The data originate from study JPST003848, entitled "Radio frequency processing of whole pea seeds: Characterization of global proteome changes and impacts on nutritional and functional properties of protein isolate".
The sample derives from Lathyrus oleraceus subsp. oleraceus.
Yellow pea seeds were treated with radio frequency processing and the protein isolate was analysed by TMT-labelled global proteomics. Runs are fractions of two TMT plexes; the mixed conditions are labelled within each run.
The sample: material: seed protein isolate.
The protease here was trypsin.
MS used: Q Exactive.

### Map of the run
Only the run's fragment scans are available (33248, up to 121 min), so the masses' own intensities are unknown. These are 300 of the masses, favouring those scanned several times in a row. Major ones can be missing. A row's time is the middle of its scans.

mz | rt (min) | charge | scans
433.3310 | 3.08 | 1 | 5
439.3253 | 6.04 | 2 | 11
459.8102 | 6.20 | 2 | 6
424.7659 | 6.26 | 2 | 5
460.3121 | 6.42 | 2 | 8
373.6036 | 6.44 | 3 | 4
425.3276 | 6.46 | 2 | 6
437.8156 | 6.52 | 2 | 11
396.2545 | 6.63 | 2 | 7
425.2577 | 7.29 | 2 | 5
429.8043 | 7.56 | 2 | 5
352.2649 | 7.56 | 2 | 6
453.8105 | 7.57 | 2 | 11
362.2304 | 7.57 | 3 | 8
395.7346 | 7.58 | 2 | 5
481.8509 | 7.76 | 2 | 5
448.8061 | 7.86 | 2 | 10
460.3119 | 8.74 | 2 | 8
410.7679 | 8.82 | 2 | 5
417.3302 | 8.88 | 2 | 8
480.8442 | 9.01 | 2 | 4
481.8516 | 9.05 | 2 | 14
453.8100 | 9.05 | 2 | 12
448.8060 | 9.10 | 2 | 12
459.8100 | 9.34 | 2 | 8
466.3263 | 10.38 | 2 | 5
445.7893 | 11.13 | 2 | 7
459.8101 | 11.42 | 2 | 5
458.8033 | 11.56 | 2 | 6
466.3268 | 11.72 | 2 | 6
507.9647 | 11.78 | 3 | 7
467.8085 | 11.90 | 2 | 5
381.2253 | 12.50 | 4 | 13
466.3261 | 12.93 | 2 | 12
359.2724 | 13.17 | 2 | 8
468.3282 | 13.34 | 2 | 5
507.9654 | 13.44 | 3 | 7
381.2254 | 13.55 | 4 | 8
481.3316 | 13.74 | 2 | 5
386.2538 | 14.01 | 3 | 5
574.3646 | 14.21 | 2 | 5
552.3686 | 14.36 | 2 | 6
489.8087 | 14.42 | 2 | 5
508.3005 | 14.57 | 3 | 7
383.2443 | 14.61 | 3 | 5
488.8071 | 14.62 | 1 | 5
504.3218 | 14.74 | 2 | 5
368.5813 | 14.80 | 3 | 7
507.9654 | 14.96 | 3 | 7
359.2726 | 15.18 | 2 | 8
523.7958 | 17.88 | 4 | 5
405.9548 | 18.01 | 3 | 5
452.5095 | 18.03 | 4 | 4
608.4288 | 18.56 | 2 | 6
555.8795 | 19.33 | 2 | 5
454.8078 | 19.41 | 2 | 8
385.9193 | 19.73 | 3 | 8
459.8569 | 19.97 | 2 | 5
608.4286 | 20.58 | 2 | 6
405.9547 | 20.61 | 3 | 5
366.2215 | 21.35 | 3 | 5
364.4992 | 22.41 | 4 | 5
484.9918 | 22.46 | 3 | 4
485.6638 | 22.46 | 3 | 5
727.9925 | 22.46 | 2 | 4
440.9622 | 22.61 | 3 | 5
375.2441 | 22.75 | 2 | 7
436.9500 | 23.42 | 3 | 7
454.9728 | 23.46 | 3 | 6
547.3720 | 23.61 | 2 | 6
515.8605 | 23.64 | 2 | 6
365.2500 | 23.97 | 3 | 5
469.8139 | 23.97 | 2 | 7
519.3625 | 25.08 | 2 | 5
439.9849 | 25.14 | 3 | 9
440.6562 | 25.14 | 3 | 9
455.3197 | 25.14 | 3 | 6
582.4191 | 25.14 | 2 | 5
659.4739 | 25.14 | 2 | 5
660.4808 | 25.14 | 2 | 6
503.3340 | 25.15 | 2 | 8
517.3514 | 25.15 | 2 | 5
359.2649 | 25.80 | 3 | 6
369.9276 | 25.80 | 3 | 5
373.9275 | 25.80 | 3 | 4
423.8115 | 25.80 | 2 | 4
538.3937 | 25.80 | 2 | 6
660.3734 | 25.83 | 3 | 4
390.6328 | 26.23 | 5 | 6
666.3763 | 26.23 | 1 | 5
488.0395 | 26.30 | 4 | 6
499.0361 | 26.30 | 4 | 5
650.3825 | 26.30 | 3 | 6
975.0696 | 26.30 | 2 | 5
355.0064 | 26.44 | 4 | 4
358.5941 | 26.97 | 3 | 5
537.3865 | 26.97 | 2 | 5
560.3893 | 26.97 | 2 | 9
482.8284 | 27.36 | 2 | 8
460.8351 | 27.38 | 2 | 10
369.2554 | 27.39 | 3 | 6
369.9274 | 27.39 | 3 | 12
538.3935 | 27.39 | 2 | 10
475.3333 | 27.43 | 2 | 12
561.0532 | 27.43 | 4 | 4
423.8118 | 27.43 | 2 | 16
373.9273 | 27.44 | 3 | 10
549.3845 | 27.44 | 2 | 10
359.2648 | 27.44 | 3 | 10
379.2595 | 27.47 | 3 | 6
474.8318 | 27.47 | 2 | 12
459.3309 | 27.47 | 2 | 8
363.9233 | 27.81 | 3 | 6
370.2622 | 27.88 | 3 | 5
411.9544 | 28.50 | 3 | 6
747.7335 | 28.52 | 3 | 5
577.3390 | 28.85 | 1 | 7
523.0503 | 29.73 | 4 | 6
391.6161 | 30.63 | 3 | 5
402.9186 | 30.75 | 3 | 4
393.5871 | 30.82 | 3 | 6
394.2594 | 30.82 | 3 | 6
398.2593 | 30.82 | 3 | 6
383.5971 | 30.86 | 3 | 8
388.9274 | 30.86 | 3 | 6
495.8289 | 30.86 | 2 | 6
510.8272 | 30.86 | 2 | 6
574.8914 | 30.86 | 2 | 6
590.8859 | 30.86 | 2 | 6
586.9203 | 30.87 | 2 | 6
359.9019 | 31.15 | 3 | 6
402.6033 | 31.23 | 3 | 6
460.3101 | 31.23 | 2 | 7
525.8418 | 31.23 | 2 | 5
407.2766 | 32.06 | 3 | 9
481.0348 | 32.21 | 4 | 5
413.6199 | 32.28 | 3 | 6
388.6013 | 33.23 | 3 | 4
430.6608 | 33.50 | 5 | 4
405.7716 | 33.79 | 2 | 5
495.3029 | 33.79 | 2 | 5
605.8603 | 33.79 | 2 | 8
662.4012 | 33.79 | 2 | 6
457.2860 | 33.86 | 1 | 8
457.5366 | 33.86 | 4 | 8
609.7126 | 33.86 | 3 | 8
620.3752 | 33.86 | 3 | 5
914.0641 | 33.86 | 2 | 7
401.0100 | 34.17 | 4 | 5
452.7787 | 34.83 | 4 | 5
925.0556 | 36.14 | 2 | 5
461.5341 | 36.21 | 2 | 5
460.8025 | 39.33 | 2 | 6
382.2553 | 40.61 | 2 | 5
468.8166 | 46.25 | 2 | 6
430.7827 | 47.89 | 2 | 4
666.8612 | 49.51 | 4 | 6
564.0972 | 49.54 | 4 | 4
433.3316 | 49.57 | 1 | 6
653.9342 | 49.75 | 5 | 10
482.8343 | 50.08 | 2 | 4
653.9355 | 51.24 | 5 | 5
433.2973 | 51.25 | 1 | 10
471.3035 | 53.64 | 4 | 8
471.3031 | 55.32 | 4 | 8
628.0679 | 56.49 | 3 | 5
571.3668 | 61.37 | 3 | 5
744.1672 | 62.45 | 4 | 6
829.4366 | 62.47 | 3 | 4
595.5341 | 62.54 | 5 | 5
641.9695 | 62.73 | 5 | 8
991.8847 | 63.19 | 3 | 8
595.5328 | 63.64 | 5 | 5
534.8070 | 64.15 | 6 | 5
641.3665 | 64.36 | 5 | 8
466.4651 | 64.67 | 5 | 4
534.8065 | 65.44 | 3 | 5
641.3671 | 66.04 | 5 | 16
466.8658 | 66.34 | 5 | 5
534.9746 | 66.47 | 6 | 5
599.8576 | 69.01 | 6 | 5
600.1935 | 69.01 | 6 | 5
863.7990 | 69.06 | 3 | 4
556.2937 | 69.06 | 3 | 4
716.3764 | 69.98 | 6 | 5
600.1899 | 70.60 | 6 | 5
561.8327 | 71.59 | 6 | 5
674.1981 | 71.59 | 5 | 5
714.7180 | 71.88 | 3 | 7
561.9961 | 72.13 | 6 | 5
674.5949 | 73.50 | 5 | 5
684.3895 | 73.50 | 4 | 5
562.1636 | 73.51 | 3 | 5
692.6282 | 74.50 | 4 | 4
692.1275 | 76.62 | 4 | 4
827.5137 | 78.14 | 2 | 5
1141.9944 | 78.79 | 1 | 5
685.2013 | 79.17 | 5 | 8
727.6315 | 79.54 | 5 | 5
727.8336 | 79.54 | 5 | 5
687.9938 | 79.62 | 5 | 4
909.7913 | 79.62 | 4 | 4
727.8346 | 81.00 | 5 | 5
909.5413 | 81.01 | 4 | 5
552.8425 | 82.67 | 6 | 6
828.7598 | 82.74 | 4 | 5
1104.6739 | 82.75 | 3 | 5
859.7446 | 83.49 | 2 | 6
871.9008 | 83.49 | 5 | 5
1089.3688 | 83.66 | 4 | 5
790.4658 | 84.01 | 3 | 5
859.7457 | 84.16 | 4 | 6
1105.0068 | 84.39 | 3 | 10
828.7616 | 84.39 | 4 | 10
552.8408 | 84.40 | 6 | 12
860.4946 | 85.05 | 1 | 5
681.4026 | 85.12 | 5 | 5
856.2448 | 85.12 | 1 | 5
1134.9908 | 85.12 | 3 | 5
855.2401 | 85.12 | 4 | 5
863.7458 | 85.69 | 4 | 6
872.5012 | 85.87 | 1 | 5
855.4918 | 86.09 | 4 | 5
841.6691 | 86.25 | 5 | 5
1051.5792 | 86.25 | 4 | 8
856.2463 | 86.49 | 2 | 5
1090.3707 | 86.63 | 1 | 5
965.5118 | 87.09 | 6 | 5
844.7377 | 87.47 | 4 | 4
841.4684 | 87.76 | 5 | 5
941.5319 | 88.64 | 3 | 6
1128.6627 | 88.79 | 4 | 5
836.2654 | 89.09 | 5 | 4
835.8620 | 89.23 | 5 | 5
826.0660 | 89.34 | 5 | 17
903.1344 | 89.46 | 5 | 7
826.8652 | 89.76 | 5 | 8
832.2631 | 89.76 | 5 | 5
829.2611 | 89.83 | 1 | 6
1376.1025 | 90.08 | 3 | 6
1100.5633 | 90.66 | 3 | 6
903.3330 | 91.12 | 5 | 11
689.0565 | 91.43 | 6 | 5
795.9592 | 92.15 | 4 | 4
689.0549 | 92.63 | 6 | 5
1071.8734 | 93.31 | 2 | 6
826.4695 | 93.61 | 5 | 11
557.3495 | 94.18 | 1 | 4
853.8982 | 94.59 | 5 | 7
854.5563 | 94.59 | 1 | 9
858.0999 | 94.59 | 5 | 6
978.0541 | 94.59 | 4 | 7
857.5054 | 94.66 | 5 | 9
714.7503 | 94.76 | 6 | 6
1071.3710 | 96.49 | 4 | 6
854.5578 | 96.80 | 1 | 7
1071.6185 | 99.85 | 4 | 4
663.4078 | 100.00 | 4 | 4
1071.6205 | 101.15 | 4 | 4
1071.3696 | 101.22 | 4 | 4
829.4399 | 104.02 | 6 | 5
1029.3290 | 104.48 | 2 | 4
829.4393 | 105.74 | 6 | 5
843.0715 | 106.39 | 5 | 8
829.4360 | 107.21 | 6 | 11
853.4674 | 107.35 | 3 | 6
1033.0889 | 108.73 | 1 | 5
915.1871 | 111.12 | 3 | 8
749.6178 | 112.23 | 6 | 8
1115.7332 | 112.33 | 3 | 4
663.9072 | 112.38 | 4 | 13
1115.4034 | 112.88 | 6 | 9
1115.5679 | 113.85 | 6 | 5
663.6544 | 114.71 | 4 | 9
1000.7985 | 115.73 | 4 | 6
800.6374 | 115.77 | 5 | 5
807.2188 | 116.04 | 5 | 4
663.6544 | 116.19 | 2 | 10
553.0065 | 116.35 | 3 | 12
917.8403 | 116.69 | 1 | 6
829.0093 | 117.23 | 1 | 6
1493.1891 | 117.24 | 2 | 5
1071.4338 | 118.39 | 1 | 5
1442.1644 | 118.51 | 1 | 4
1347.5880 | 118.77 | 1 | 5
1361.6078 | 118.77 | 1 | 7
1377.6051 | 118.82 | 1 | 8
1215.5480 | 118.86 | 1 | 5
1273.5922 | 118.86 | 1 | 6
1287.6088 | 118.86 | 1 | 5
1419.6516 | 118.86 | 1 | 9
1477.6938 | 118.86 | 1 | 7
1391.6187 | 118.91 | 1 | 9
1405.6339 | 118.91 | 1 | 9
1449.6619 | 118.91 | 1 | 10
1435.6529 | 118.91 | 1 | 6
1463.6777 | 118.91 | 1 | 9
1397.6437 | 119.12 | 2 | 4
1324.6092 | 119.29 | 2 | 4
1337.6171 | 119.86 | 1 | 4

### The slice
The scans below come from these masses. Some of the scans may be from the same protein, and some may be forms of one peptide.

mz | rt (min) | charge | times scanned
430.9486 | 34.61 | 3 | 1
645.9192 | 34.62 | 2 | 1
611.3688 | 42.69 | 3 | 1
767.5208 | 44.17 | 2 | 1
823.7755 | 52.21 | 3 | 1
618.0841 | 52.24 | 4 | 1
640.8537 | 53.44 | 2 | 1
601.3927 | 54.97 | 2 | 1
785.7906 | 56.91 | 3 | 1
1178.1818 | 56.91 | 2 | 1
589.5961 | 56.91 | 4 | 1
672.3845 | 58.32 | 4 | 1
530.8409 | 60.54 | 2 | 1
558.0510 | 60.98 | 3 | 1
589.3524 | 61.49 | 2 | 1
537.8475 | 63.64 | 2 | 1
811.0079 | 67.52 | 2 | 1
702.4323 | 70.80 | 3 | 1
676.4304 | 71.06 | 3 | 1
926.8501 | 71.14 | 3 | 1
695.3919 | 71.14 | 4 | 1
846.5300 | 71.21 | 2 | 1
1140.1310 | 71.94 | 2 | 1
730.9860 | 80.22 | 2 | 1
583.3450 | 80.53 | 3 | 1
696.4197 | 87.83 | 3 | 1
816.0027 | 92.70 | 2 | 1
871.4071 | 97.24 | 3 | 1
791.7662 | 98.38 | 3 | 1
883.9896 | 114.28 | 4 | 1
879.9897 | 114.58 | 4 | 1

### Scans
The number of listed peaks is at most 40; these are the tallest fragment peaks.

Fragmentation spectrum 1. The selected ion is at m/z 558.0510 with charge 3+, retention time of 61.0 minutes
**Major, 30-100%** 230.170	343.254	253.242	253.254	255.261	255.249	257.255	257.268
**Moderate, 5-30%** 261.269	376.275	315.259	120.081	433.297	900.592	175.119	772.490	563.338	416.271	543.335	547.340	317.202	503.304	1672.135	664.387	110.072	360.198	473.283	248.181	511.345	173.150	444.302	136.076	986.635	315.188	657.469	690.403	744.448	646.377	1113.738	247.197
Shortlist:
1. (+229.16)-AK(+229.16)IEILLGK(+229.16) 90%
Source protein: DNA/RNA-binding protein Alba-like domain-containing protein (KIW84_077050, A0A9D5A237)
Peaks accounted for: 230.170: cleaved tag, 376.275: y1, 416.271: y2-NH3, 433.297: y2, 900.592: b4, 1672.135: parent

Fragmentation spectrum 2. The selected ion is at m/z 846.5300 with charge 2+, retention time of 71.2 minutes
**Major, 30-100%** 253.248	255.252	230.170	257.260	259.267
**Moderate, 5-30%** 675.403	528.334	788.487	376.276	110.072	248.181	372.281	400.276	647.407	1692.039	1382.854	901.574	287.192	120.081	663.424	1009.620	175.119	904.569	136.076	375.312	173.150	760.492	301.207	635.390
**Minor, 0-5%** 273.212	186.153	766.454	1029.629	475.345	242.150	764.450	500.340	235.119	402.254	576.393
Shortlist:
1. (+229.16)-GLQFIIQSTVK(+229.16) 99%
Source protein: Insulin-degrading enzyme-like 1 (KIW84_032490, A0A9D4XV03)
Peaks accounted for: 120.081: Imm-F, 230.170: cleaved tag, 287.192: b1, 372.281: a2, 376.276: y1, 400.276: b2, 475.345: y2, 500.340: a3, 528.334: b3, 576.393: y3, 647.407: a4, 663.424: y4, 675.403: b4, 760.492: a5, 788.487: b5, 901.574: b6, 904.569: y6, 1029.629: b7, 1692.039: parent

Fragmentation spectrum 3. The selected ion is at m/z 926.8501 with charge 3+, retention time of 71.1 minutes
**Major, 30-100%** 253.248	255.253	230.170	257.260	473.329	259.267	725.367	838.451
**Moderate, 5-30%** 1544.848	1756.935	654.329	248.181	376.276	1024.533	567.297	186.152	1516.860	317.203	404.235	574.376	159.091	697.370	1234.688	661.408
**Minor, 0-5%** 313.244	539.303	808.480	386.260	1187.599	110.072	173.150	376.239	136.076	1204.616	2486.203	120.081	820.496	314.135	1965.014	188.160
Shortlist:
1. (+229.16)-SSYSALWYK(+229.16)PDTLFSTPK(+229.16) 99%
Source protein: Insulin-degrading enzyme-like 1 (KIW84_032490, A0A9D4XV03)
Peaks accounted for: 120.081: Imm-F, 136.076: Imm-Y, 159.091: Imm-W, 230.170: cleaved tag, 314.135: internal PDT, 317.203: b1, 376.239: a2, 376.276: y1, 404.235: b2, 473.329: y2, 539.303: a3, 567.297: b3, 574.376: y3, 654.329: b4, 661.408: y4, 697.370: a5, 725.367: b5, 808.480: y5, 820.496: internal LWYK(+229.16), 838.451: b6, 1024.533: b7, 1187.599: b8, 1234.688: y9, 1516.860: a9, 1544.848: b9, 1756.935: b11

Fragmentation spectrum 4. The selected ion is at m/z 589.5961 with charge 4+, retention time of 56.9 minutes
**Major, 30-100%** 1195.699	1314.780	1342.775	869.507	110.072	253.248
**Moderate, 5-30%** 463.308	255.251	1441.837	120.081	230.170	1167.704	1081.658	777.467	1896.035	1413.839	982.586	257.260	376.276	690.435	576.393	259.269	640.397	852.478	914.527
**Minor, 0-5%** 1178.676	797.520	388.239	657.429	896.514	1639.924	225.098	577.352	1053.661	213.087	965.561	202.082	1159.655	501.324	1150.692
Shortlist:
1. (+229.16)-ASIRPDIVNFVHSNISK(+229.16) 99%
Source protein: 60S ribosomal protein L4 (KIW84_061902, A0A9D4W4E5)
Peaks accounted for: 110.072: Imm-H, 120.081: Imm-F, 202.082: internal SN, 213.087: internal PD, 225.098: internal HS, 230.170: cleaved tag, 376.276: y1, 388.239: b2, 463.308: y2, 501.324: b3, 576.393: y3, 640.397: b4-NH3, 657.429: b4, 690.435: y4, 777.467: y5, 852.478: b6-NH3, 869.507: b6, 896.514: y6-H2O, 914.527: y6, 965.561: b7-NH3, 982.586: b7, 1053.661: a8, 1081.658: b8, 1167.704: a9, 1178.676: b9-NH3, 1195.699: b9, 1314.780: a10, 1342.775: b10, 1413.839: a11, 1441.837: b11

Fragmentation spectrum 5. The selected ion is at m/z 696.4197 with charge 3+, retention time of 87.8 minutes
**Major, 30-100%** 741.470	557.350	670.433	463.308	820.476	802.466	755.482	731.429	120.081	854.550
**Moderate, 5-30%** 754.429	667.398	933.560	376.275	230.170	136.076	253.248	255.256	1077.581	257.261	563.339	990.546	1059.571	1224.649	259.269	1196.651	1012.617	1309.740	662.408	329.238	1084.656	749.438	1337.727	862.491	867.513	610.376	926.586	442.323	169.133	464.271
Shortlist:
1. (+229.16)-YAVVSAIAASAVPSLVLAR 99%
Source protein: 60S ribosomal protein L4 (KIW84_061902, A0A9D4W4E5)
Peaks accounted for: 136.076: Imm-Y, 230.170: cleaved tag, 464.271: b2, 563.339: b3, 662.408: b4, 731.429: b5-H2O, 749.438: b5, 755.482: y7, 802.466: b6-H2O, 820.476: b6, 854.550: y8, 933.560: b7, 1012.617: y10
Apparently also in the isolation window: (+229.16)-VLDLAIPVNRPGQLQSFLLSGNQNQQSYLSGFSK(+229.16) (6+, m/z 697.05): 376.275: y1, 442.323: b2, 463.308: y2, 557.350: b3, 610.376: y3, 667.398: y4, 670.433: b4, 741.470: b5, 754.429: y5, 867.513: y6

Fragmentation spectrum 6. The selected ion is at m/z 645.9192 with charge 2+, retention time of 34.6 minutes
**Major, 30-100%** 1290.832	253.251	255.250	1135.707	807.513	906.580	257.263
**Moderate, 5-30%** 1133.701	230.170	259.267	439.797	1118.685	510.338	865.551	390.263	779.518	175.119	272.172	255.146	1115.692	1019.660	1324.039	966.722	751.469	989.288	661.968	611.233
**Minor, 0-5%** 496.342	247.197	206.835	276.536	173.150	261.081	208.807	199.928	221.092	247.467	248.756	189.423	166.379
Shortlist:
1. (+229.16)-K(+229.16)GYVLPR 90%
Source protein: 60S ribosomal protein L4 (KIW84_061902, A0A9D4W4E5)
Peaks accounted for: 175.119: y1, 230.170: cleaved tag, 255.146: y2-NH3, 272.172: y2, 510.338: b5++, 779.518: a3, 807.513: b3, 906.580: b4, 1019.660: b5, 1290.832: parent

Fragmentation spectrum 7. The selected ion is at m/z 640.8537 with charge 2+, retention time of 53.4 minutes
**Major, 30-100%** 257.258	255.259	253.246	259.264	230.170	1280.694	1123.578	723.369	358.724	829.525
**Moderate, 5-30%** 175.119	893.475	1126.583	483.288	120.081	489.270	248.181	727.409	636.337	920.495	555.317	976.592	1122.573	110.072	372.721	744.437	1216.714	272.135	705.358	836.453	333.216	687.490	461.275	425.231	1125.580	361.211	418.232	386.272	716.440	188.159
Shortlist:
1. (+229.16)-MGAFSLGVNR 99%
Source protein: Glutamate dehydrogenase (KIW84_032986, A0A9D4XVG4)
Peaks accounted for: 120.081: Imm-F, 175.119: y1, 230.170: cleaved tag, 272.135: y2-NH3, 333.216: a1, 361.211: b1, 418.232: b2, 461.275: a3, 489.270: b3, 636.337: b4, 705.358: b5-H2O, 723.369: b5, 836.453: b6, 893.475: b7, 920.495: y9, 1280.694: parent

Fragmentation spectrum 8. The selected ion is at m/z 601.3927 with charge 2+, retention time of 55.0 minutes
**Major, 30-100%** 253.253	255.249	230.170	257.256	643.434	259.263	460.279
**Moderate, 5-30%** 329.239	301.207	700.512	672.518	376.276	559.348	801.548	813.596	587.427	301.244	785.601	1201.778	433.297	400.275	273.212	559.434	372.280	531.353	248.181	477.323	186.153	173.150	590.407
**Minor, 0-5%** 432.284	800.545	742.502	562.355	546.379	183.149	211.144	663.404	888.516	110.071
Shortlist:
1. (+229.16)-VMVPLGK(+229.16) 99%
Source protein: GRAM domain-containing protein (KIW84_033158, A0A9D5B3C0)
Peaks accounted for: 230.170: cleaved tag, 301.244: a1, 329.239: b1, 376.276: y1, 432.284: a2, 433.297: y2, 460.279: b2, 531.353: a3, 546.379: y3, 559.348: b3, 643.434: y4, 742.502: y5, 1201.778: parent

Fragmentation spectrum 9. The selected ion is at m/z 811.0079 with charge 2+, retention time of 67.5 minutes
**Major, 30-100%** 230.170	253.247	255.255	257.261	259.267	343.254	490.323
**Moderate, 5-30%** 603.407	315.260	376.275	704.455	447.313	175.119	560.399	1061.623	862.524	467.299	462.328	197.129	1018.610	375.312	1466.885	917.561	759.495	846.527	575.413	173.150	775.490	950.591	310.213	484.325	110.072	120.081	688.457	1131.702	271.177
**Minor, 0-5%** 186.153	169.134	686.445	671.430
Shortlist:
1. (+229.16)-LFLTASAQLAK(+229.16) 99%
Source protein: Cytidyltransferase-like domain-containing protein (KIW84_024595, A0A9D4YHA1)
Peaks accounted for: 120.081: Imm-F, 230.170: cleaved tag, 315.260: a1, 343.254: b1, 376.275: y1, 447.313: y2, 462.328: a2, 490.323: b2, 560.399: y3, 575.413: a3, 603.407: b3, 671.430: y4-NH3, 686.445: b4-H2O, 688.457: y4, 704.455: b4, 759.495: y5, 775.490: b5, 846.527: y6, 862.524: b6, 917.561: y7, 1018.610: y8, 1061.623: b8, 1131.702: y9

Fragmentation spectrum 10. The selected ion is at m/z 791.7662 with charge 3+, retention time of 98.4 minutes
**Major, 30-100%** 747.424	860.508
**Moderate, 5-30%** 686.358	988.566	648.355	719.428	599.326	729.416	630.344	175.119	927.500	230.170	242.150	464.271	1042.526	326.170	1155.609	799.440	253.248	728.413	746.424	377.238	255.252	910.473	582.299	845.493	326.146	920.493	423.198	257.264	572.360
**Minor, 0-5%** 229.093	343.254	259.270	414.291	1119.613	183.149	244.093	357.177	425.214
Shortlist:
1. (+229.16)-FSPSVIQMVLDQLSPNNVR 99%
Source protein: Insulin-degrading enzyme-like 1 (KIW84_032490, A0A9D4XV03)
Peaks accounted for: 175.119: y1, 229.093: internal NN, 230.170: cleaved tag, 242.150: internal IQ, 244.093: internal DQ, 326.146: internal PNN, 357.177: internal LDQ, 377.238: b1, 425.214: internal PNNV, 464.271: b2, 582.299: y5-NH3, 599.326: y5, 630.344: b4-H2O, 648.355: b4, 686.358: y6, 719.428: a5, 729.416: b5-H2O, 747.424: b5, 799.440: y7, 860.508: b6, 910.473: y8-NH3, 927.500: y8, 988.566: b7, 1042.526: y9, 1119.613: b8, 1155.609: y10

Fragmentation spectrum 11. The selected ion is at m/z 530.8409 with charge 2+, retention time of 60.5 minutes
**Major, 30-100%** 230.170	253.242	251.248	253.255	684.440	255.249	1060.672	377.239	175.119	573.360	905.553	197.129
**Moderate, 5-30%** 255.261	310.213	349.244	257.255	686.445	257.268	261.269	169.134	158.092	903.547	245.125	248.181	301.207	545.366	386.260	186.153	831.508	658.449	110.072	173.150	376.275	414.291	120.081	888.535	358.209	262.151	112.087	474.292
Shortlist:
1. (+229.16)-FPVLLSR 99%
Source protein: Insulin-degrading enzyme-like 1 (KIW84_032490, A0A9D4XV03)
Peaks accounted for: 112.087: Imm-R-NH3, 120.081: Imm-F, 158.092: y1-NH3, 175.119: y1, 230.170: cleaved tag, 245.125: y2-NH3, 262.151: y2, 310.213: internal PVL, 349.244: a1, 358.209: y3-NH3, 377.239: b1, 474.292: b2, 545.366: a3, 573.360: b3, 658.449: a4, 684.440: y6, 686.445: b4, 1060.672: parent

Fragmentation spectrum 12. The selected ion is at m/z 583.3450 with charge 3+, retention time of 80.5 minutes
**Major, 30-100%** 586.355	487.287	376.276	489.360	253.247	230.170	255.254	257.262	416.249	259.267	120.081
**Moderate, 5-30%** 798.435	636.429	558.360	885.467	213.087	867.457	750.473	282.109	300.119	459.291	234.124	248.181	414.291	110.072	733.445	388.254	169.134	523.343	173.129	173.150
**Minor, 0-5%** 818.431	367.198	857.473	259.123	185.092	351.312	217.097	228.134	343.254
Shortlist:
1. (+229.16)-WAVPDSLNFLK(+229.16) 99%
Source protein: Glutathione S-transferase dhar3 (KIW84_053562, A0A9D4WTA4)
Peaks accounted for: 120.081: Imm-F, 185.092: internal PD-CO, 213.087: internal PD, 228.134: internal LN, 230.170: cleaved tag, 282.109: internal PDS-H2O, 300.119: internal PDS, 376.276: y1, 388.254: a1, 416.249: b1, 459.291: a2, 487.287: b2, 489.360: y2, 558.360: a3, 586.355: b3, 636.429: y3, 733.445: y4-NH3, 750.473: y4, 798.435: b5, 857.473: a6, 867.457: b6-H2O, 885.467: b6

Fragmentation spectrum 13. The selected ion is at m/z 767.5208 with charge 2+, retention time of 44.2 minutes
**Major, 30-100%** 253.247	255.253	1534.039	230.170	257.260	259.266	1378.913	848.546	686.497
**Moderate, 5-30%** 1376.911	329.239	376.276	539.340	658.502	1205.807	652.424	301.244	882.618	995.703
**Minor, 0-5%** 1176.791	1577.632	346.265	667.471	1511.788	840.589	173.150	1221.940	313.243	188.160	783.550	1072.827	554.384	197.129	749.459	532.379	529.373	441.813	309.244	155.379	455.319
Shortlist:
1. (+229.16)-VK(+229.16)PVIYK(+229.16) 99%
Source protein: Enoyl reductase (ER) domain-containing protein (KIW84_015518, A0A9D5BR15)
Peaks accounted for: 230.170: cleaved tag, 301.244: a1, 329.239: b1, 376.276: y1, 441.813: b4++, 539.340: y2, 554.384: internal K(+229.16)PV, 652.424: y3, 658.502: a2, 667.471: internal K(+229.16)PVI, 686.497: b2, 783.550: b3, 848.546: y5, 882.618: b4, 995.703: b5, 1205.807: y6, 1534.039: parent

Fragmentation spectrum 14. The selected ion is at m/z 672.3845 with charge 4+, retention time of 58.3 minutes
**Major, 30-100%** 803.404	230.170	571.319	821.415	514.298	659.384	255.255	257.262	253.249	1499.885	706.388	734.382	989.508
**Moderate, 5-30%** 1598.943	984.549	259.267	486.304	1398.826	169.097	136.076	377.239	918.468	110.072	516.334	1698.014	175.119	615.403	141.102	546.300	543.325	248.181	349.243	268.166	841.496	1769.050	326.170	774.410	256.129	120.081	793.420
Shortlist:
1. (+229.16)-FHGYSPAVVTGK(+229.16)PIDLGGSLGR 99%
Source protein: Glutamate dehydrogenase (KIW84_032986, A0A9D4XVG4)
Peaks accounted for: 110.072: Imm-H, 120.081: Imm-F, 136.076: Imm-Y, 141.102: internal PA-CO, 169.097: internal PA, 175.119: y1, 230.170: cleaved tag, 256.129: internal SPA, 268.166: internal PAV, 326.170: internal PID, 349.243: a1, 377.239: b1, 486.304: a2, 514.298: b2, 516.334: internal TGK(+229.16), 543.325: a3, 546.300: y6, 571.319: b3, 615.403: internal VTGK(+229.16), 659.384: y7, 706.388: a4, 734.382: b4, 774.410: y8, 793.420: a5, 803.404: b5-H2O, 821.415: b5, 918.468: b6, 984.549: y10, 989.508: b7, 1398.826: y12, 1499.885: y13, 1598.943: y14, 1698.014: y15, 1769.050: y16

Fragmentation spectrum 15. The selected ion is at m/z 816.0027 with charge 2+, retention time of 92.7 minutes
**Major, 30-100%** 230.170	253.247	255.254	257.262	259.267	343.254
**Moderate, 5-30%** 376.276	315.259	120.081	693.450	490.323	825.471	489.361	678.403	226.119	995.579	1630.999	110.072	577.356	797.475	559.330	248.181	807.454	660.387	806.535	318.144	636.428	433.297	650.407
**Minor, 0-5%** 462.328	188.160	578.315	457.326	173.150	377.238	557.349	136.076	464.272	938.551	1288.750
Shortlist:
1. (+229.16)-IFSTFIGFLK(+229.16) 99%
Source protein: Glutathione S-transferase dhar3 (KIW84_053562, A0A9D4WTA4)
Peaks accounted for: 120.081: Imm-F, 230.170: cleaved tag, 315.259: a1, 343.254: b1, 376.276: y1, 462.328: a2, 489.361: y2, 490.323: b2, 577.356: b3, 636.428: y3, 650.407: a4, 660.387: b4-H2O, 678.403: b4, 693.450: y4, 797.475: a5, 806.535: y5, 807.454: b5-H2O, 825.471: b5, 938.551: b6, 995.579: b7, 1288.750: y9, 1630.999: parent

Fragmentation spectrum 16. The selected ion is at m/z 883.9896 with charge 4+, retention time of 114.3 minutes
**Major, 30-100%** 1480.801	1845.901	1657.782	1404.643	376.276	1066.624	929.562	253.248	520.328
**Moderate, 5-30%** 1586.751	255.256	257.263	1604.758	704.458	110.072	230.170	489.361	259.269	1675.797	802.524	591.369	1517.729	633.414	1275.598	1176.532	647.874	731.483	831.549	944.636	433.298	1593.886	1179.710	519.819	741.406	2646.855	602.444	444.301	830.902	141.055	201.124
Shortlist:
1. (+229.16)-YM(+15.99)QQHNEVELSALGMAIATVVTVAEILK(+229.16) 90%
Source protein: DNA/RNA-binding protein Alba-like domain-containing protein (KIW84_077050, A0A9D5A237)
Peaks accounted for: 110.072: Imm-H, 201.124: internal LS, 230.170: cleaved tag, 376.276: y1, 489.361: y2, 602.444: y3, 731.483: y4, 802.524: y5, 929.562: y16++, 1176.532: b7, 1275.598: b8, 1404.643: b9, 1517.729: b10, 1586.751: b11-H2O, 1604.758: b11, 1657.782: b12-H2O, 1675.797: b12, 1845.901: b14

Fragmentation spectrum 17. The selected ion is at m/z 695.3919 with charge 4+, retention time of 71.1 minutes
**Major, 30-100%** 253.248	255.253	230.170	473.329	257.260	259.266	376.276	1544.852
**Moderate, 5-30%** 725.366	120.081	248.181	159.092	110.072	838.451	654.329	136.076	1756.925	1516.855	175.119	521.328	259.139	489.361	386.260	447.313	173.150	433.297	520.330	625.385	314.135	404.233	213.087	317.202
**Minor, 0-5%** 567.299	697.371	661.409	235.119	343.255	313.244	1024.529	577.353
Same neutral mass as scan 3, at another charge and at about the same time. The peaks in common include that scan's b5, b6, b7, b9, b11, y1, y2 and y4.
Shortlist:
1. (+229.16)-SSYSALWYK(+229.16)PDTLFSTPK(+229.16) 99%
Source protein: Insulin-degrading enzyme-like 1 (KIW84_032490, A0A9D4XV03)
Peaks accounted for: 120.081: Imm-F, 136.076: Imm-Y, 159.092: Imm-W, 230.170: cleaved tag, 314.135: internal PDT, 317.202: b1, 376.276: y1, 404.233: b2, 473.329: y2, 567.299: b3, 654.329: b4, 661.409: y4, 697.371: a5, 725.366: b5, 838.451: b6, 1024.529: b7, 1516.855: a9, 1544.852: b9, 1756.925: b11

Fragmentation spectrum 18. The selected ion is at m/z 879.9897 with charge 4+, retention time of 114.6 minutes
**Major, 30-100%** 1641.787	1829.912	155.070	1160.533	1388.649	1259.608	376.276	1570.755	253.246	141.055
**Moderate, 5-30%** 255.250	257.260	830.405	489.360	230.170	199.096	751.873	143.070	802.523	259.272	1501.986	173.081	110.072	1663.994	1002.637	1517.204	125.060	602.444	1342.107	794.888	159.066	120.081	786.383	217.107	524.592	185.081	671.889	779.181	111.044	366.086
Compared with scan 16, the neutral mass is about 16.00 Da lighter. Recurring here: that scan's y1, y2, y3 and y5. Moved by the same mass: that scan's b7 to 1160.533, b8 to 1259.608, b9 to 1388.649, b14 to 1829.912.
Shortlist:
1. (+229.16)-YMQQHNEVELSALGMAIATVVTVAEILK(+229.16) 90%
Source protein: DNA/RNA-binding protein Alba-like domain-containing protein (KIW84_077050, A0A9D5A237)
Peaks accounted for: 110.072: Imm-H, 230.170: cleaved tag, 376.276: y1, 489.360: y2, 602.444: y3, 794.888: b11++, 802.523: y5, 830.405: b12++, 1002.637: y7, 1160.533: b7, 1259.608: b8, 1388.649: b9, 1570.755: b11-H2O, 1641.787: b12-H2O, 1829.912: b14

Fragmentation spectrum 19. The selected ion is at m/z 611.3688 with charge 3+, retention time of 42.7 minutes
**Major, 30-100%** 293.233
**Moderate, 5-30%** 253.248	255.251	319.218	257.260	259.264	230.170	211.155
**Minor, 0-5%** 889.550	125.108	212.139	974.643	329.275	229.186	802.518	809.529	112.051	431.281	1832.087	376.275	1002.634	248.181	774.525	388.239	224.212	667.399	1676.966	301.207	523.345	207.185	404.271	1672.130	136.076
Shortlist:
1. (+229.16)-K(+229.16)SQSLYGSFK(+229.16) 90%
Source protein: Insulin-degrading enzyme-like 1 (KIW84_032490, A0A9D4XV03)
Peaks accounted for: 136.076: Imm-Y, 230.170: cleaved tag, 376.275: y1, 523.345: y2, 667.399: y4, 774.525: a3, 802.518: b3, 889.550: b4, 974.643: a5, 1002.634: b5, 1832.087: parent

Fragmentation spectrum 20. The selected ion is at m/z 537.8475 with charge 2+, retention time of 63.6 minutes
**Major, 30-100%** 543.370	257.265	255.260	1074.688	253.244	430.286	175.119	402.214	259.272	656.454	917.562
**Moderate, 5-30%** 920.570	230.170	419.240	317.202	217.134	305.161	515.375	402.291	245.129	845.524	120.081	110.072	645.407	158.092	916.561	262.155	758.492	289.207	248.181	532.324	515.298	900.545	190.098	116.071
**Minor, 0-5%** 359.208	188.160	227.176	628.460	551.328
Shortlist:
1. (+229.16)-SLLIPFR 98%
Source protein: Glutamate dehydrogenase (KIW84_032986, A0A9D4XVG4)
Peaks accounted for: 120.081: Imm-F, 158.092: y1-NH3, 175.119: y1, 217.134: internal PF-CO, 227.176: internal LL, 230.170: cleaved tag, 245.129: internal PF, 289.207: a1, 305.161: y2-NH3, 317.202: b1, 402.214: y3-NH3, 402.291: a2, 419.240: y3, 430.286: b2, 515.298: y4-NH3, 515.375: a3, 532.324: y4, 543.370: b3, 628.460: a4, 645.407: y5, 656.454: b4, 758.492: y6, 1074.688: parent

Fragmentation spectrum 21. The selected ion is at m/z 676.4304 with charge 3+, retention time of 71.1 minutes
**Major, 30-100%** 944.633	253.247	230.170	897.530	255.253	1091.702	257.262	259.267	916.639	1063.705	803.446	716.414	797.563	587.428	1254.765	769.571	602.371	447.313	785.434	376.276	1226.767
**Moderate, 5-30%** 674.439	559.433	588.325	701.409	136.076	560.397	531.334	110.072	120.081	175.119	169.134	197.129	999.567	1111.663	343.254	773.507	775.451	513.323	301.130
Shortlist:
1. (+229.16)-K(+229.16)PLFFYVNLAK(+229.16) 99%
Source protein: DNA/RNA-binding protein Alba-like domain-containing protein (KIW84_077050, A0A9D5A237)
Peaks accounted for: 120.081: Imm-F, 136.076: Imm-Y, 230.170: cleaved tag, 376.276: y1, 447.313: y2, 559.433: a1, 560.397: y3, 587.428: b1, 674.439: y4, 769.571: a3, 773.507: y5, 797.563: b3, 916.639: a4, 944.633: b4, 1063.705: a5, 1091.702: b5, 1226.767: a6, 1254.765: b6

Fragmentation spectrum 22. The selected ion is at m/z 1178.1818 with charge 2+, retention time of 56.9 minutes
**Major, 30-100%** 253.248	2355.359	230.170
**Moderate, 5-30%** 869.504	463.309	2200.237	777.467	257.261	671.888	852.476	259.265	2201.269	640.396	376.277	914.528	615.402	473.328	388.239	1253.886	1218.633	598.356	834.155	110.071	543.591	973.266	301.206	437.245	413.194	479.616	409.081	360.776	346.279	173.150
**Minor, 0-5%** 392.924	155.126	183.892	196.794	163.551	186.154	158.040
The same neutral mass as scan 4, at another charge and at about the same time. Recurring here: scan 4's b2, b6, y1, y2, y5 and y6.
Shortlist:
1. (+229.16)-ASIRPDIVNFVHSNISK(+229.16) 99%
Source protein: 60S ribosomal protein L4 (KIW84_061902, A0A9D4W4E5)
Peaks accounted for: 110.071: Imm-H, 230.170: cleaved tag, 301.206: b1, 376.277: y1, 388.239: b2, 463.309: y2, 473.328: a3, 598.356: b9++, 640.396: b4-NH3, 671.888: b10++, 777.467: y5, 852.476: b6-NH3, 869.504: b6, 914.528: y6, 2355.359: parent

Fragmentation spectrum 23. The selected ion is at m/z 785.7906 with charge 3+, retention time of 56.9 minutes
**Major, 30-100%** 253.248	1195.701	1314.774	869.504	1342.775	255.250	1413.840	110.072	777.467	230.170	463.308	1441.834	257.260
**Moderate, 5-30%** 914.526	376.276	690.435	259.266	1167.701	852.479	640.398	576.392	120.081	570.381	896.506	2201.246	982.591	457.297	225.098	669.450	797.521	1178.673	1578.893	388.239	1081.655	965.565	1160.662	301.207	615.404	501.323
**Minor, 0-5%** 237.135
Same neutral mass as scan 22, at another charge and at about the same time. Shared peaks include scan 22's b1, b2, b6, y1, y2, y5 and y6.
Shortlist:
1. (+229.16)-ASIRPDIVNFVHSNISK(+229.16) 99%
Source protein: 60S ribosomal protein L4 (KIW84_061902, A0A9D4W4E5)
Peaks accounted for: 110.072: Imm-H, 120.081: Imm-F, 225.098: internal HS, 230.170: cleaved tag, 237.135: internal VH, 301.207: b1, 376.276: y1, 388.239: b2, 463.308: y2, 501.323: b3, 576.392: y3, 640.398: b4-NH3, 690.435: y4, 777.467: y5, 852.479: b6-NH3, 869.504: b6, 914.526: y6, 965.565: b7-NH3, 982.591: b7, 1081.655: b8, 1160.662: y8, 1167.701: a9, 1178.673: b9-NH3, 1195.701: b9, 1314.774: a10, 1342.775: b10, 1413.840: a11, 1441.834: b11, 1578.893: b12

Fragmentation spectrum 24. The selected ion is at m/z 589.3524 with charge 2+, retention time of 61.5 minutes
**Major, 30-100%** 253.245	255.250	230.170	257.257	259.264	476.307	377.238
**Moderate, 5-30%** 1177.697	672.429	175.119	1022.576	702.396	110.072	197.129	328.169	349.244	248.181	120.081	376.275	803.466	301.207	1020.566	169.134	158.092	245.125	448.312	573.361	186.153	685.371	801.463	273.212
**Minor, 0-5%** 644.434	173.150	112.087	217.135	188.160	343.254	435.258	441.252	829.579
Shortlist:
1. (+229.16)-FVPVMLSR 99%
Source protein: Insulin-degrading enzyme-like 1 (KIW84_032490, A0A9D4XV03)
Peaks accounted for: 112.087: Imm-R-NH3, 120.081: Imm-F, 158.092: y1-NH3, 175.119: y1, 230.170: cleaved tag, 245.125: y2-NH3, 328.169: internal PVM, 349.244: a1, 377.238: b1, 441.252: internal PVML, 448.312: a2, 476.307: b2, 573.361: b3, 644.434: a4, 672.429: b4, 685.371: y6-NH3, 702.396: y6, 801.463: y7, 803.466: b5, 1177.697: parent

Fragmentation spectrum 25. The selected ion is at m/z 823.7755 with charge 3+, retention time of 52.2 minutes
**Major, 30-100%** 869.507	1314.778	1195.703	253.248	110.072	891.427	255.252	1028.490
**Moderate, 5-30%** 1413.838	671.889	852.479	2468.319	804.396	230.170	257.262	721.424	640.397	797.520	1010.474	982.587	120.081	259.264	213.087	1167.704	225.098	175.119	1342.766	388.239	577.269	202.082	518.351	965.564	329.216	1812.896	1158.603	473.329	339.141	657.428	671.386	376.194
Shortlist:
1. (+229.16)-ASIRPDIVNFVHSNISNNSR 99%
Source protein: a variant or close relative of 60S ribosomal protein L4 (KIW84_061902, A0A9D4W4E5)
Peaks accounted for: 110.072: Imm-H, 120.081: Imm-F, 175.119: y1, 202.082: internal SN, 213.087: internal PD, 225.098: internal HS, 230.170: cleaved tag, 329.216: b4++, 339.141: internal HSN, 376.194: y3, 388.239: b2, 473.329: a3, 577.269: y5, 640.397: b4-NH3, 657.428: b4, 671.889: b10++, 721.424: b11++, 804.396: y7, 852.479: b6-NH3, 869.507: b6, 891.427: y8, 965.564: b7-NH3, 982.587: b7, 1010.474: y9-H2O, 1028.490: y9, 1167.704: a9, 1195.703: b9, 1314.778: a10, 1342.766: b10, 1812.896: y16

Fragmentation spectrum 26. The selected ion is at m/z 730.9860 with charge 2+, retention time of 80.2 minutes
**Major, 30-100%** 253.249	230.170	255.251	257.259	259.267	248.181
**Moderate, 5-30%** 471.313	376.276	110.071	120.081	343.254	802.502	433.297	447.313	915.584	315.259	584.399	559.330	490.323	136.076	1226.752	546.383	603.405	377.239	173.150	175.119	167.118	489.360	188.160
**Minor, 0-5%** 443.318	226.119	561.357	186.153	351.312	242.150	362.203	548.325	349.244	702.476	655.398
Shortlist:
1. (+229.16)-LQLFALVAK(+229.16) 99%
Source protein: Insulin-degrading enzyme-like 1 (KIW84_032490, A0A9D4XV03)
Peaks accounted for: 120.081: Imm-F, 230.170: cleaved tag, 315.259: a1, 343.254: b1, 376.276: y1, 443.318: a2, 447.313: y2, 471.313: b2, 546.383: y3, 584.399: b3, 802.502: b5, 915.584: b6

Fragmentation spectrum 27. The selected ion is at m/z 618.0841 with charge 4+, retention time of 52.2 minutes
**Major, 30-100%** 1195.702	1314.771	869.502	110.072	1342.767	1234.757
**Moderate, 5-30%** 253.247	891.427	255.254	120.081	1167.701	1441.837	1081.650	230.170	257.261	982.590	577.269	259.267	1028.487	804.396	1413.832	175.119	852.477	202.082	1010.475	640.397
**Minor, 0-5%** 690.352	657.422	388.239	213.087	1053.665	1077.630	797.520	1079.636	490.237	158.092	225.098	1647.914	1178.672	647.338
The same neutral mass as scan 25, at another charge and at about the same time. Shared peaks include that scan's b7, b9, b10, y1, y5, y7, y8 and y9.
Shortlist:
1. (+229.16)-ASIRPDIVNFVHSNISNNSR 99%
Source protein: a variant or close relative of 60S ribosomal protein L4 (KIW84_061902, A0A9D4W4E5)
Peaks accounted for: 110.072: Imm-H, 120.081: Imm-F, 158.092: y1-NH3, 175.119: y1, 202.082: internal SN, 213.087: internal PD, 225.098: internal HS, 230.170: cleaved tag, 388.239: b2, 490.237: y4, 577.269: y5, 640.397: b4-NH3, 657.422: b4, 690.352: y6, 804.396: y7, 852.477: b6-NH3, 869.502: b6, 891.427: y8, 982.590: b7, 1010.475: y9-H2O, 1028.487: y9, 1053.665: a8, 1081.650: b8, 1167.701: a9, 1178.672: b9-NH3, 1195.702: b9, 1314.771: a10, 1342.767: b10, 1413.832: a11, 1441.837: b11, 1647.914: b13-H2O

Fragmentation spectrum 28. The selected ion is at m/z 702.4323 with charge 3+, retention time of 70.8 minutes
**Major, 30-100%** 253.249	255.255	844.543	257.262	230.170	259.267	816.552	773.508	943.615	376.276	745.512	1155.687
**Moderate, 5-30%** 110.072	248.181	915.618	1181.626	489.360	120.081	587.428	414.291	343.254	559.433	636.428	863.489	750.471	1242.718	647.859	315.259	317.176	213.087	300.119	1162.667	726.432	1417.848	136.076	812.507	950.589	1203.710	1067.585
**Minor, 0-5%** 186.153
Against scan 12, the neutral mass is about 357.26 Da heavier. Shared peaks include scan 12's y1, y2, y3 and y4. Shifted by that mass: that scan's b1 to 773.508 (b2 here), b2 to 844.543 (b3 here), b3 to 943.615 (b4 here), b5 to 1155.687 (b6 here), b6 to 1242.718 (b7 here).
Shortlist:
1. (+229.16)-K(+229.16)WAVPDSLNFLK(+229.16) 99%
Source protein: Glutathione S-transferase dhar3 (KIW84_053562, A0A9D4WTA4)
Peaks accounted for: 120.081: Imm-F, 213.087: internal PD, 230.170: cleaved tag, 300.119: internal PDS, 376.276: y1, 489.360: y2, 559.433: a1, 587.428: b1, 636.428: y3, 745.512: a2, 750.471: y4, 773.508: b2, 816.552: a3, 844.543: b3, 915.618: a4, 943.615: b4, 950.589: y6, 1155.687: b6, 1162.667: y8, 1242.718: b7

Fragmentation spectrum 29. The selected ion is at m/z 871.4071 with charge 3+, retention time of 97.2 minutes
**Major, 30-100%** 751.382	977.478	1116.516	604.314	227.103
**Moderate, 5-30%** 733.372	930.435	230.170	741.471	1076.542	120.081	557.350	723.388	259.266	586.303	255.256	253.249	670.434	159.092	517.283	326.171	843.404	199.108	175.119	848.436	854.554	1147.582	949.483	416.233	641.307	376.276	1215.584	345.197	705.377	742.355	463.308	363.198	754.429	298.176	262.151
Shortlist:
1. [+229.1629]-DATSFPEVAC[+45.9877]TVWSTTFMTSR 90%
Source protein: Enoyl reductase (ER) domain-containing protein (KIW84_015518, A0A9D5BR15)
Peaks accounted for: 120.081: Imm-F, 159.092: Imm-W, 175.119: y1, 199.108: internal PE-CO, 227.103: internal PE, 230.170: cleaved tag, 262.151: y2, 326.171: internal PEV, 345.197: b1, 363.198: y3, 416.233: b2, 517.283: b3, 586.303: b4-H2O, 604.314: b4, 641.307: y5, 723.388: a5, 733.372: b5-H2O, 742.355: y6, 751.382: b5, 843.404: y7, 848.436: b6, 930.435: y8, 949.483: a7, 977.478: b7, 1076.542: b8, 1116.516: y9, 1147.582: b9, 1215.584: y10

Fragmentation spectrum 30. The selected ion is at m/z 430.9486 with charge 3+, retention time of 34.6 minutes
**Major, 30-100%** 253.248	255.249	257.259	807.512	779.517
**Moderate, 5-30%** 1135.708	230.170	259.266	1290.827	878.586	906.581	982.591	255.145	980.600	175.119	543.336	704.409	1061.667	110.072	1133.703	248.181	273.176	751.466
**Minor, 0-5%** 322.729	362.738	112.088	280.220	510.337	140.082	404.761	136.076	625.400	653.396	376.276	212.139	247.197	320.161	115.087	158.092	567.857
The same neutral mass as scan 6, in a different charge state and at about the same time. Shared peaks include scan 6's b3, b4, b5++ and y1.
Shortlist:
1. (+229.16)-K(+229.16)GYVLPR 99%
Source protein: 60S ribosomal protein L4 (KIW84_061902, A0A9D4W4E5)
Peaks accounted for: 112.088: Imm-R-NH3, 136.076: Imm-Y, 158.092: y1-NH3, 175.119: y1, 230.170: cleaved tag, 255.145: y2-NH3, 320.161: internal GYV, 322.729: b2++, 510.337: b5++, 704.409: y6, 779.517: a3, 807.512: b3, 878.586: a4, 906.581: b4, 1290.827: parent

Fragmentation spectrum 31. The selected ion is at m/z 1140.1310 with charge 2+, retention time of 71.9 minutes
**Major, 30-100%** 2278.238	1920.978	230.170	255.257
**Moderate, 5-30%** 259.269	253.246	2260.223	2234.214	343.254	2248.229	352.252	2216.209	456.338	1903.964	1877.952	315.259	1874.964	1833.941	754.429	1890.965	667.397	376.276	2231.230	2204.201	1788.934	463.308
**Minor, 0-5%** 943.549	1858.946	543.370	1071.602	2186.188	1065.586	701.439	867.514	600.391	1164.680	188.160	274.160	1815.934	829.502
Shortlist: no peptide assigned

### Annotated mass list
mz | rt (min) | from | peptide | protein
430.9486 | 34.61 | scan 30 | (+229.16)-K(+229.16)GYVLPR | 60S ribosomal protein L4 (A0A9D4W4E5)
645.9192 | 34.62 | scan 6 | (+229.16)-K(+229.16)GYVLPR | 60S ribosomal protein L4 (A0A9D4W4E5)
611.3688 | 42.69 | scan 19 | (+229.16)-K(+229.16)SQSLYGSFK(+229.16) | Insulin-degrading enzyme-like 1 (A0A9D4XV03)
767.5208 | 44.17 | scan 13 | (+229.16)-VK(+229.16)PVIYK(+229.16) | Enoyl reductase (ER) domain-containing protein (A0A9D5BR15)
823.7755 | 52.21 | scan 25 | (+229.16)-ASIRPDIVNFVHSNISNNSR | a variant or close relative of 60S ribosomal protein L4 (A0A9D4W4E5)
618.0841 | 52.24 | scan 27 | (+229.16)-ASIRPDIVNFVHSNISNNSR | a variant or close relative of 60S ribosomal protein L4 (A0A9D4W4E5)
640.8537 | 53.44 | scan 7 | (+229.16)-MGAFSLGVNR | Glutamate dehydrogenase (A0A9D4XVG4)
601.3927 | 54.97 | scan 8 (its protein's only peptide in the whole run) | (+229.16)-VMVPLGK(+229.16) | GRAM domain-containing protein (A0A9D5B3C0) (rests on one peptide)
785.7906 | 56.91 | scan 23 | (+229.16)-ASIRPDIVNFVHSNISK(+229.16) | 60S ribosomal protein L4 (A0A9D4W4E5)
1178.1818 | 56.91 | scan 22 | (+229.16)-ASIRPDIVNFVHSNISK(+229.16) | 60S ribosomal protein L4 (A0A9D4W4E5)
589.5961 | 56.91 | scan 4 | (+229.16)-ASIRPDIVNFVHSNISK(+229.16) | 60S ribosomal protein L4 (A0A9D4W4E5)
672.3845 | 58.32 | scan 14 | (+229.16)-FHGYSPAVVTGK(+229.16)PIDLGGSLGR | Glutamate dehydrogenase (A0A9D4XVG4)
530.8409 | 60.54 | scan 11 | (+229.16)-FPVLLSR | Insulin-degrading enzyme-like 1 (A0A9D4XV03)
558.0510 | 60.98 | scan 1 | (+229.16)-AK(+229.16)IEILLGK(+229.16) | DNA/RNA-binding protein Alba-like domain-containing protein (A0A9D5A237)
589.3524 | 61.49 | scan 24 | (+229.16)-FVPVMLSR | Insulin-degrading enzyme-like 1 (A0A9D4XV03)
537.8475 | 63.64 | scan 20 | (+229.16)-SLLIPFR | Glutamate dehydrogenase (A0A9D4XVG4)
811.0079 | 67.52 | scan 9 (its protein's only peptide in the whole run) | (+229.16)-LFLTASAQLAK(+229.16) | Cytidyltransferase-like domain-containing protein (A0A9D4YHA1) (rests on one peptide)
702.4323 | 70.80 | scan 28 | (+229.16)-K(+229.16)WAVPDSLNFLK(+229.16) | Glutathione S-transferase dhar3 (A0A9D4WTA4)
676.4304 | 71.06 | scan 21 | (+229.16)-K(+229.16)PLFFYVNLAK(+229.16) | DNA/RNA-binding protein Alba-like domain-containing protein (A0A9D5A237)
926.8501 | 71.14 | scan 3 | (+229.16)-SSYSALWYK(+229.16)PDTLFSTPK(+229.16) | Insulin-degrading enzyme-like 1 (A0A9D4XV03)
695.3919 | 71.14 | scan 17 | (+229.16)-SSYSALWYK(+229.16)PDTLFSTPK(+229.16) | Insulin-degrading enzyme-like 1 (A0A9D4XV03)
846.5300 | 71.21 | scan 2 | (+229.16)-GLQFIIQSTVK(+229.16) | Insulin-degrading enzyme-like 1 (A0A9D4XV03)
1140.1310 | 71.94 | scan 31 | unassigned | -
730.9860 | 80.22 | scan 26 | (+229.16)-LQLFALVAK(+229.16) | Insulin-degrading enzyme-like 1 (A0A9D4XV03)
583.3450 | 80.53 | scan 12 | (+229.16)-WAVPDSLNFLK(+229.16) | Glutathione S-transferase dhar3 (A0A9D4WTA4)
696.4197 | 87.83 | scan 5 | (+229.16)-YAVVSAIAASAVPSLVLAR | 60S ribosomal protein L4 (A0A9D4W4E5)
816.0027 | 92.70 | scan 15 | (+229.16)-IFSTFIGFLK(+229.16) | Glutathione S-transferase dhar3 (A0A9D4WTA4)
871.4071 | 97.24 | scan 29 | [+229.1629]-DATSFPEVAC[+45.9877]TVWSTTFMTSR | Enoyl reductase (ER) domain-containing protein (A0A9D5BR15)
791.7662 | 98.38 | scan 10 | (+229.16)-FSPSVIQMVLDQLSPNNVR | Insulin-degrading enzyme-like 1 (A0A9D4XV03)
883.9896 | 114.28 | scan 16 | (+229.16)-YM(+15.99)QQHNEVELSALGMAIATVVTVAEILK(+229.16) | DNA/RNA-binding protein Alba-like domain-containing protein (A0A9D5A237)
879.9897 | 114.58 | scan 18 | (+229.16)-YMQQHNEVELSALGMAIATVVTVAEILK(+229.16) | DNA/RNA-binding protein Alba-like domain-containing protein (A0A9D5A237)

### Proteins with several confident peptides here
- Scans 1, 16, 18 and 21: 3 peptides of DNA/RNA-binding protein Alba-like domain-containing protein (KIW84_077050, A0A9D5A237). These scans cover residues 29-39, 41-68 and 97-105 of its 133 residues.
- Scans 2, 3, 10, 11, 17, 19, 24 and 26: 7 peptides of Insulin-degrading enzyme-like 1 (KIW84_032490, A0A9D4XV03). These scans cover residues 415-433, 502-526, 670-677, 767-775, 804-814 and 947-956 of its 964 residues.
- Scans 4, 5, 6, 22, 23, 25, 27 and 30: 4 peptides of 60S ribosomal protein L4 (KIW84_061902, A0A9D4W4E5) or of its close relatives.
- Scans 7, 14 and 20: 3 peptides of Glutamate dehydrogenase (KIW84_032986, A0A9D4XVG4). These scans cover residues 27-33, 160-181 and 390-399 of its 411 residues.
- Scans 12, 15 and 28: 3 peptides of Glutathione S-transferase dhar3 (KIW84_053562, A0A9D4WTA4). These scans cover residues 154-163 and 221-232 of its 264 residues.
- Scans 13 and 29: 2 peptides of Enoyl reductase (ER) domain-containing protein (KIW84_015518, A0A9D5BR15). These scans cover residues 135-155 and 311-317 of its 344 residues.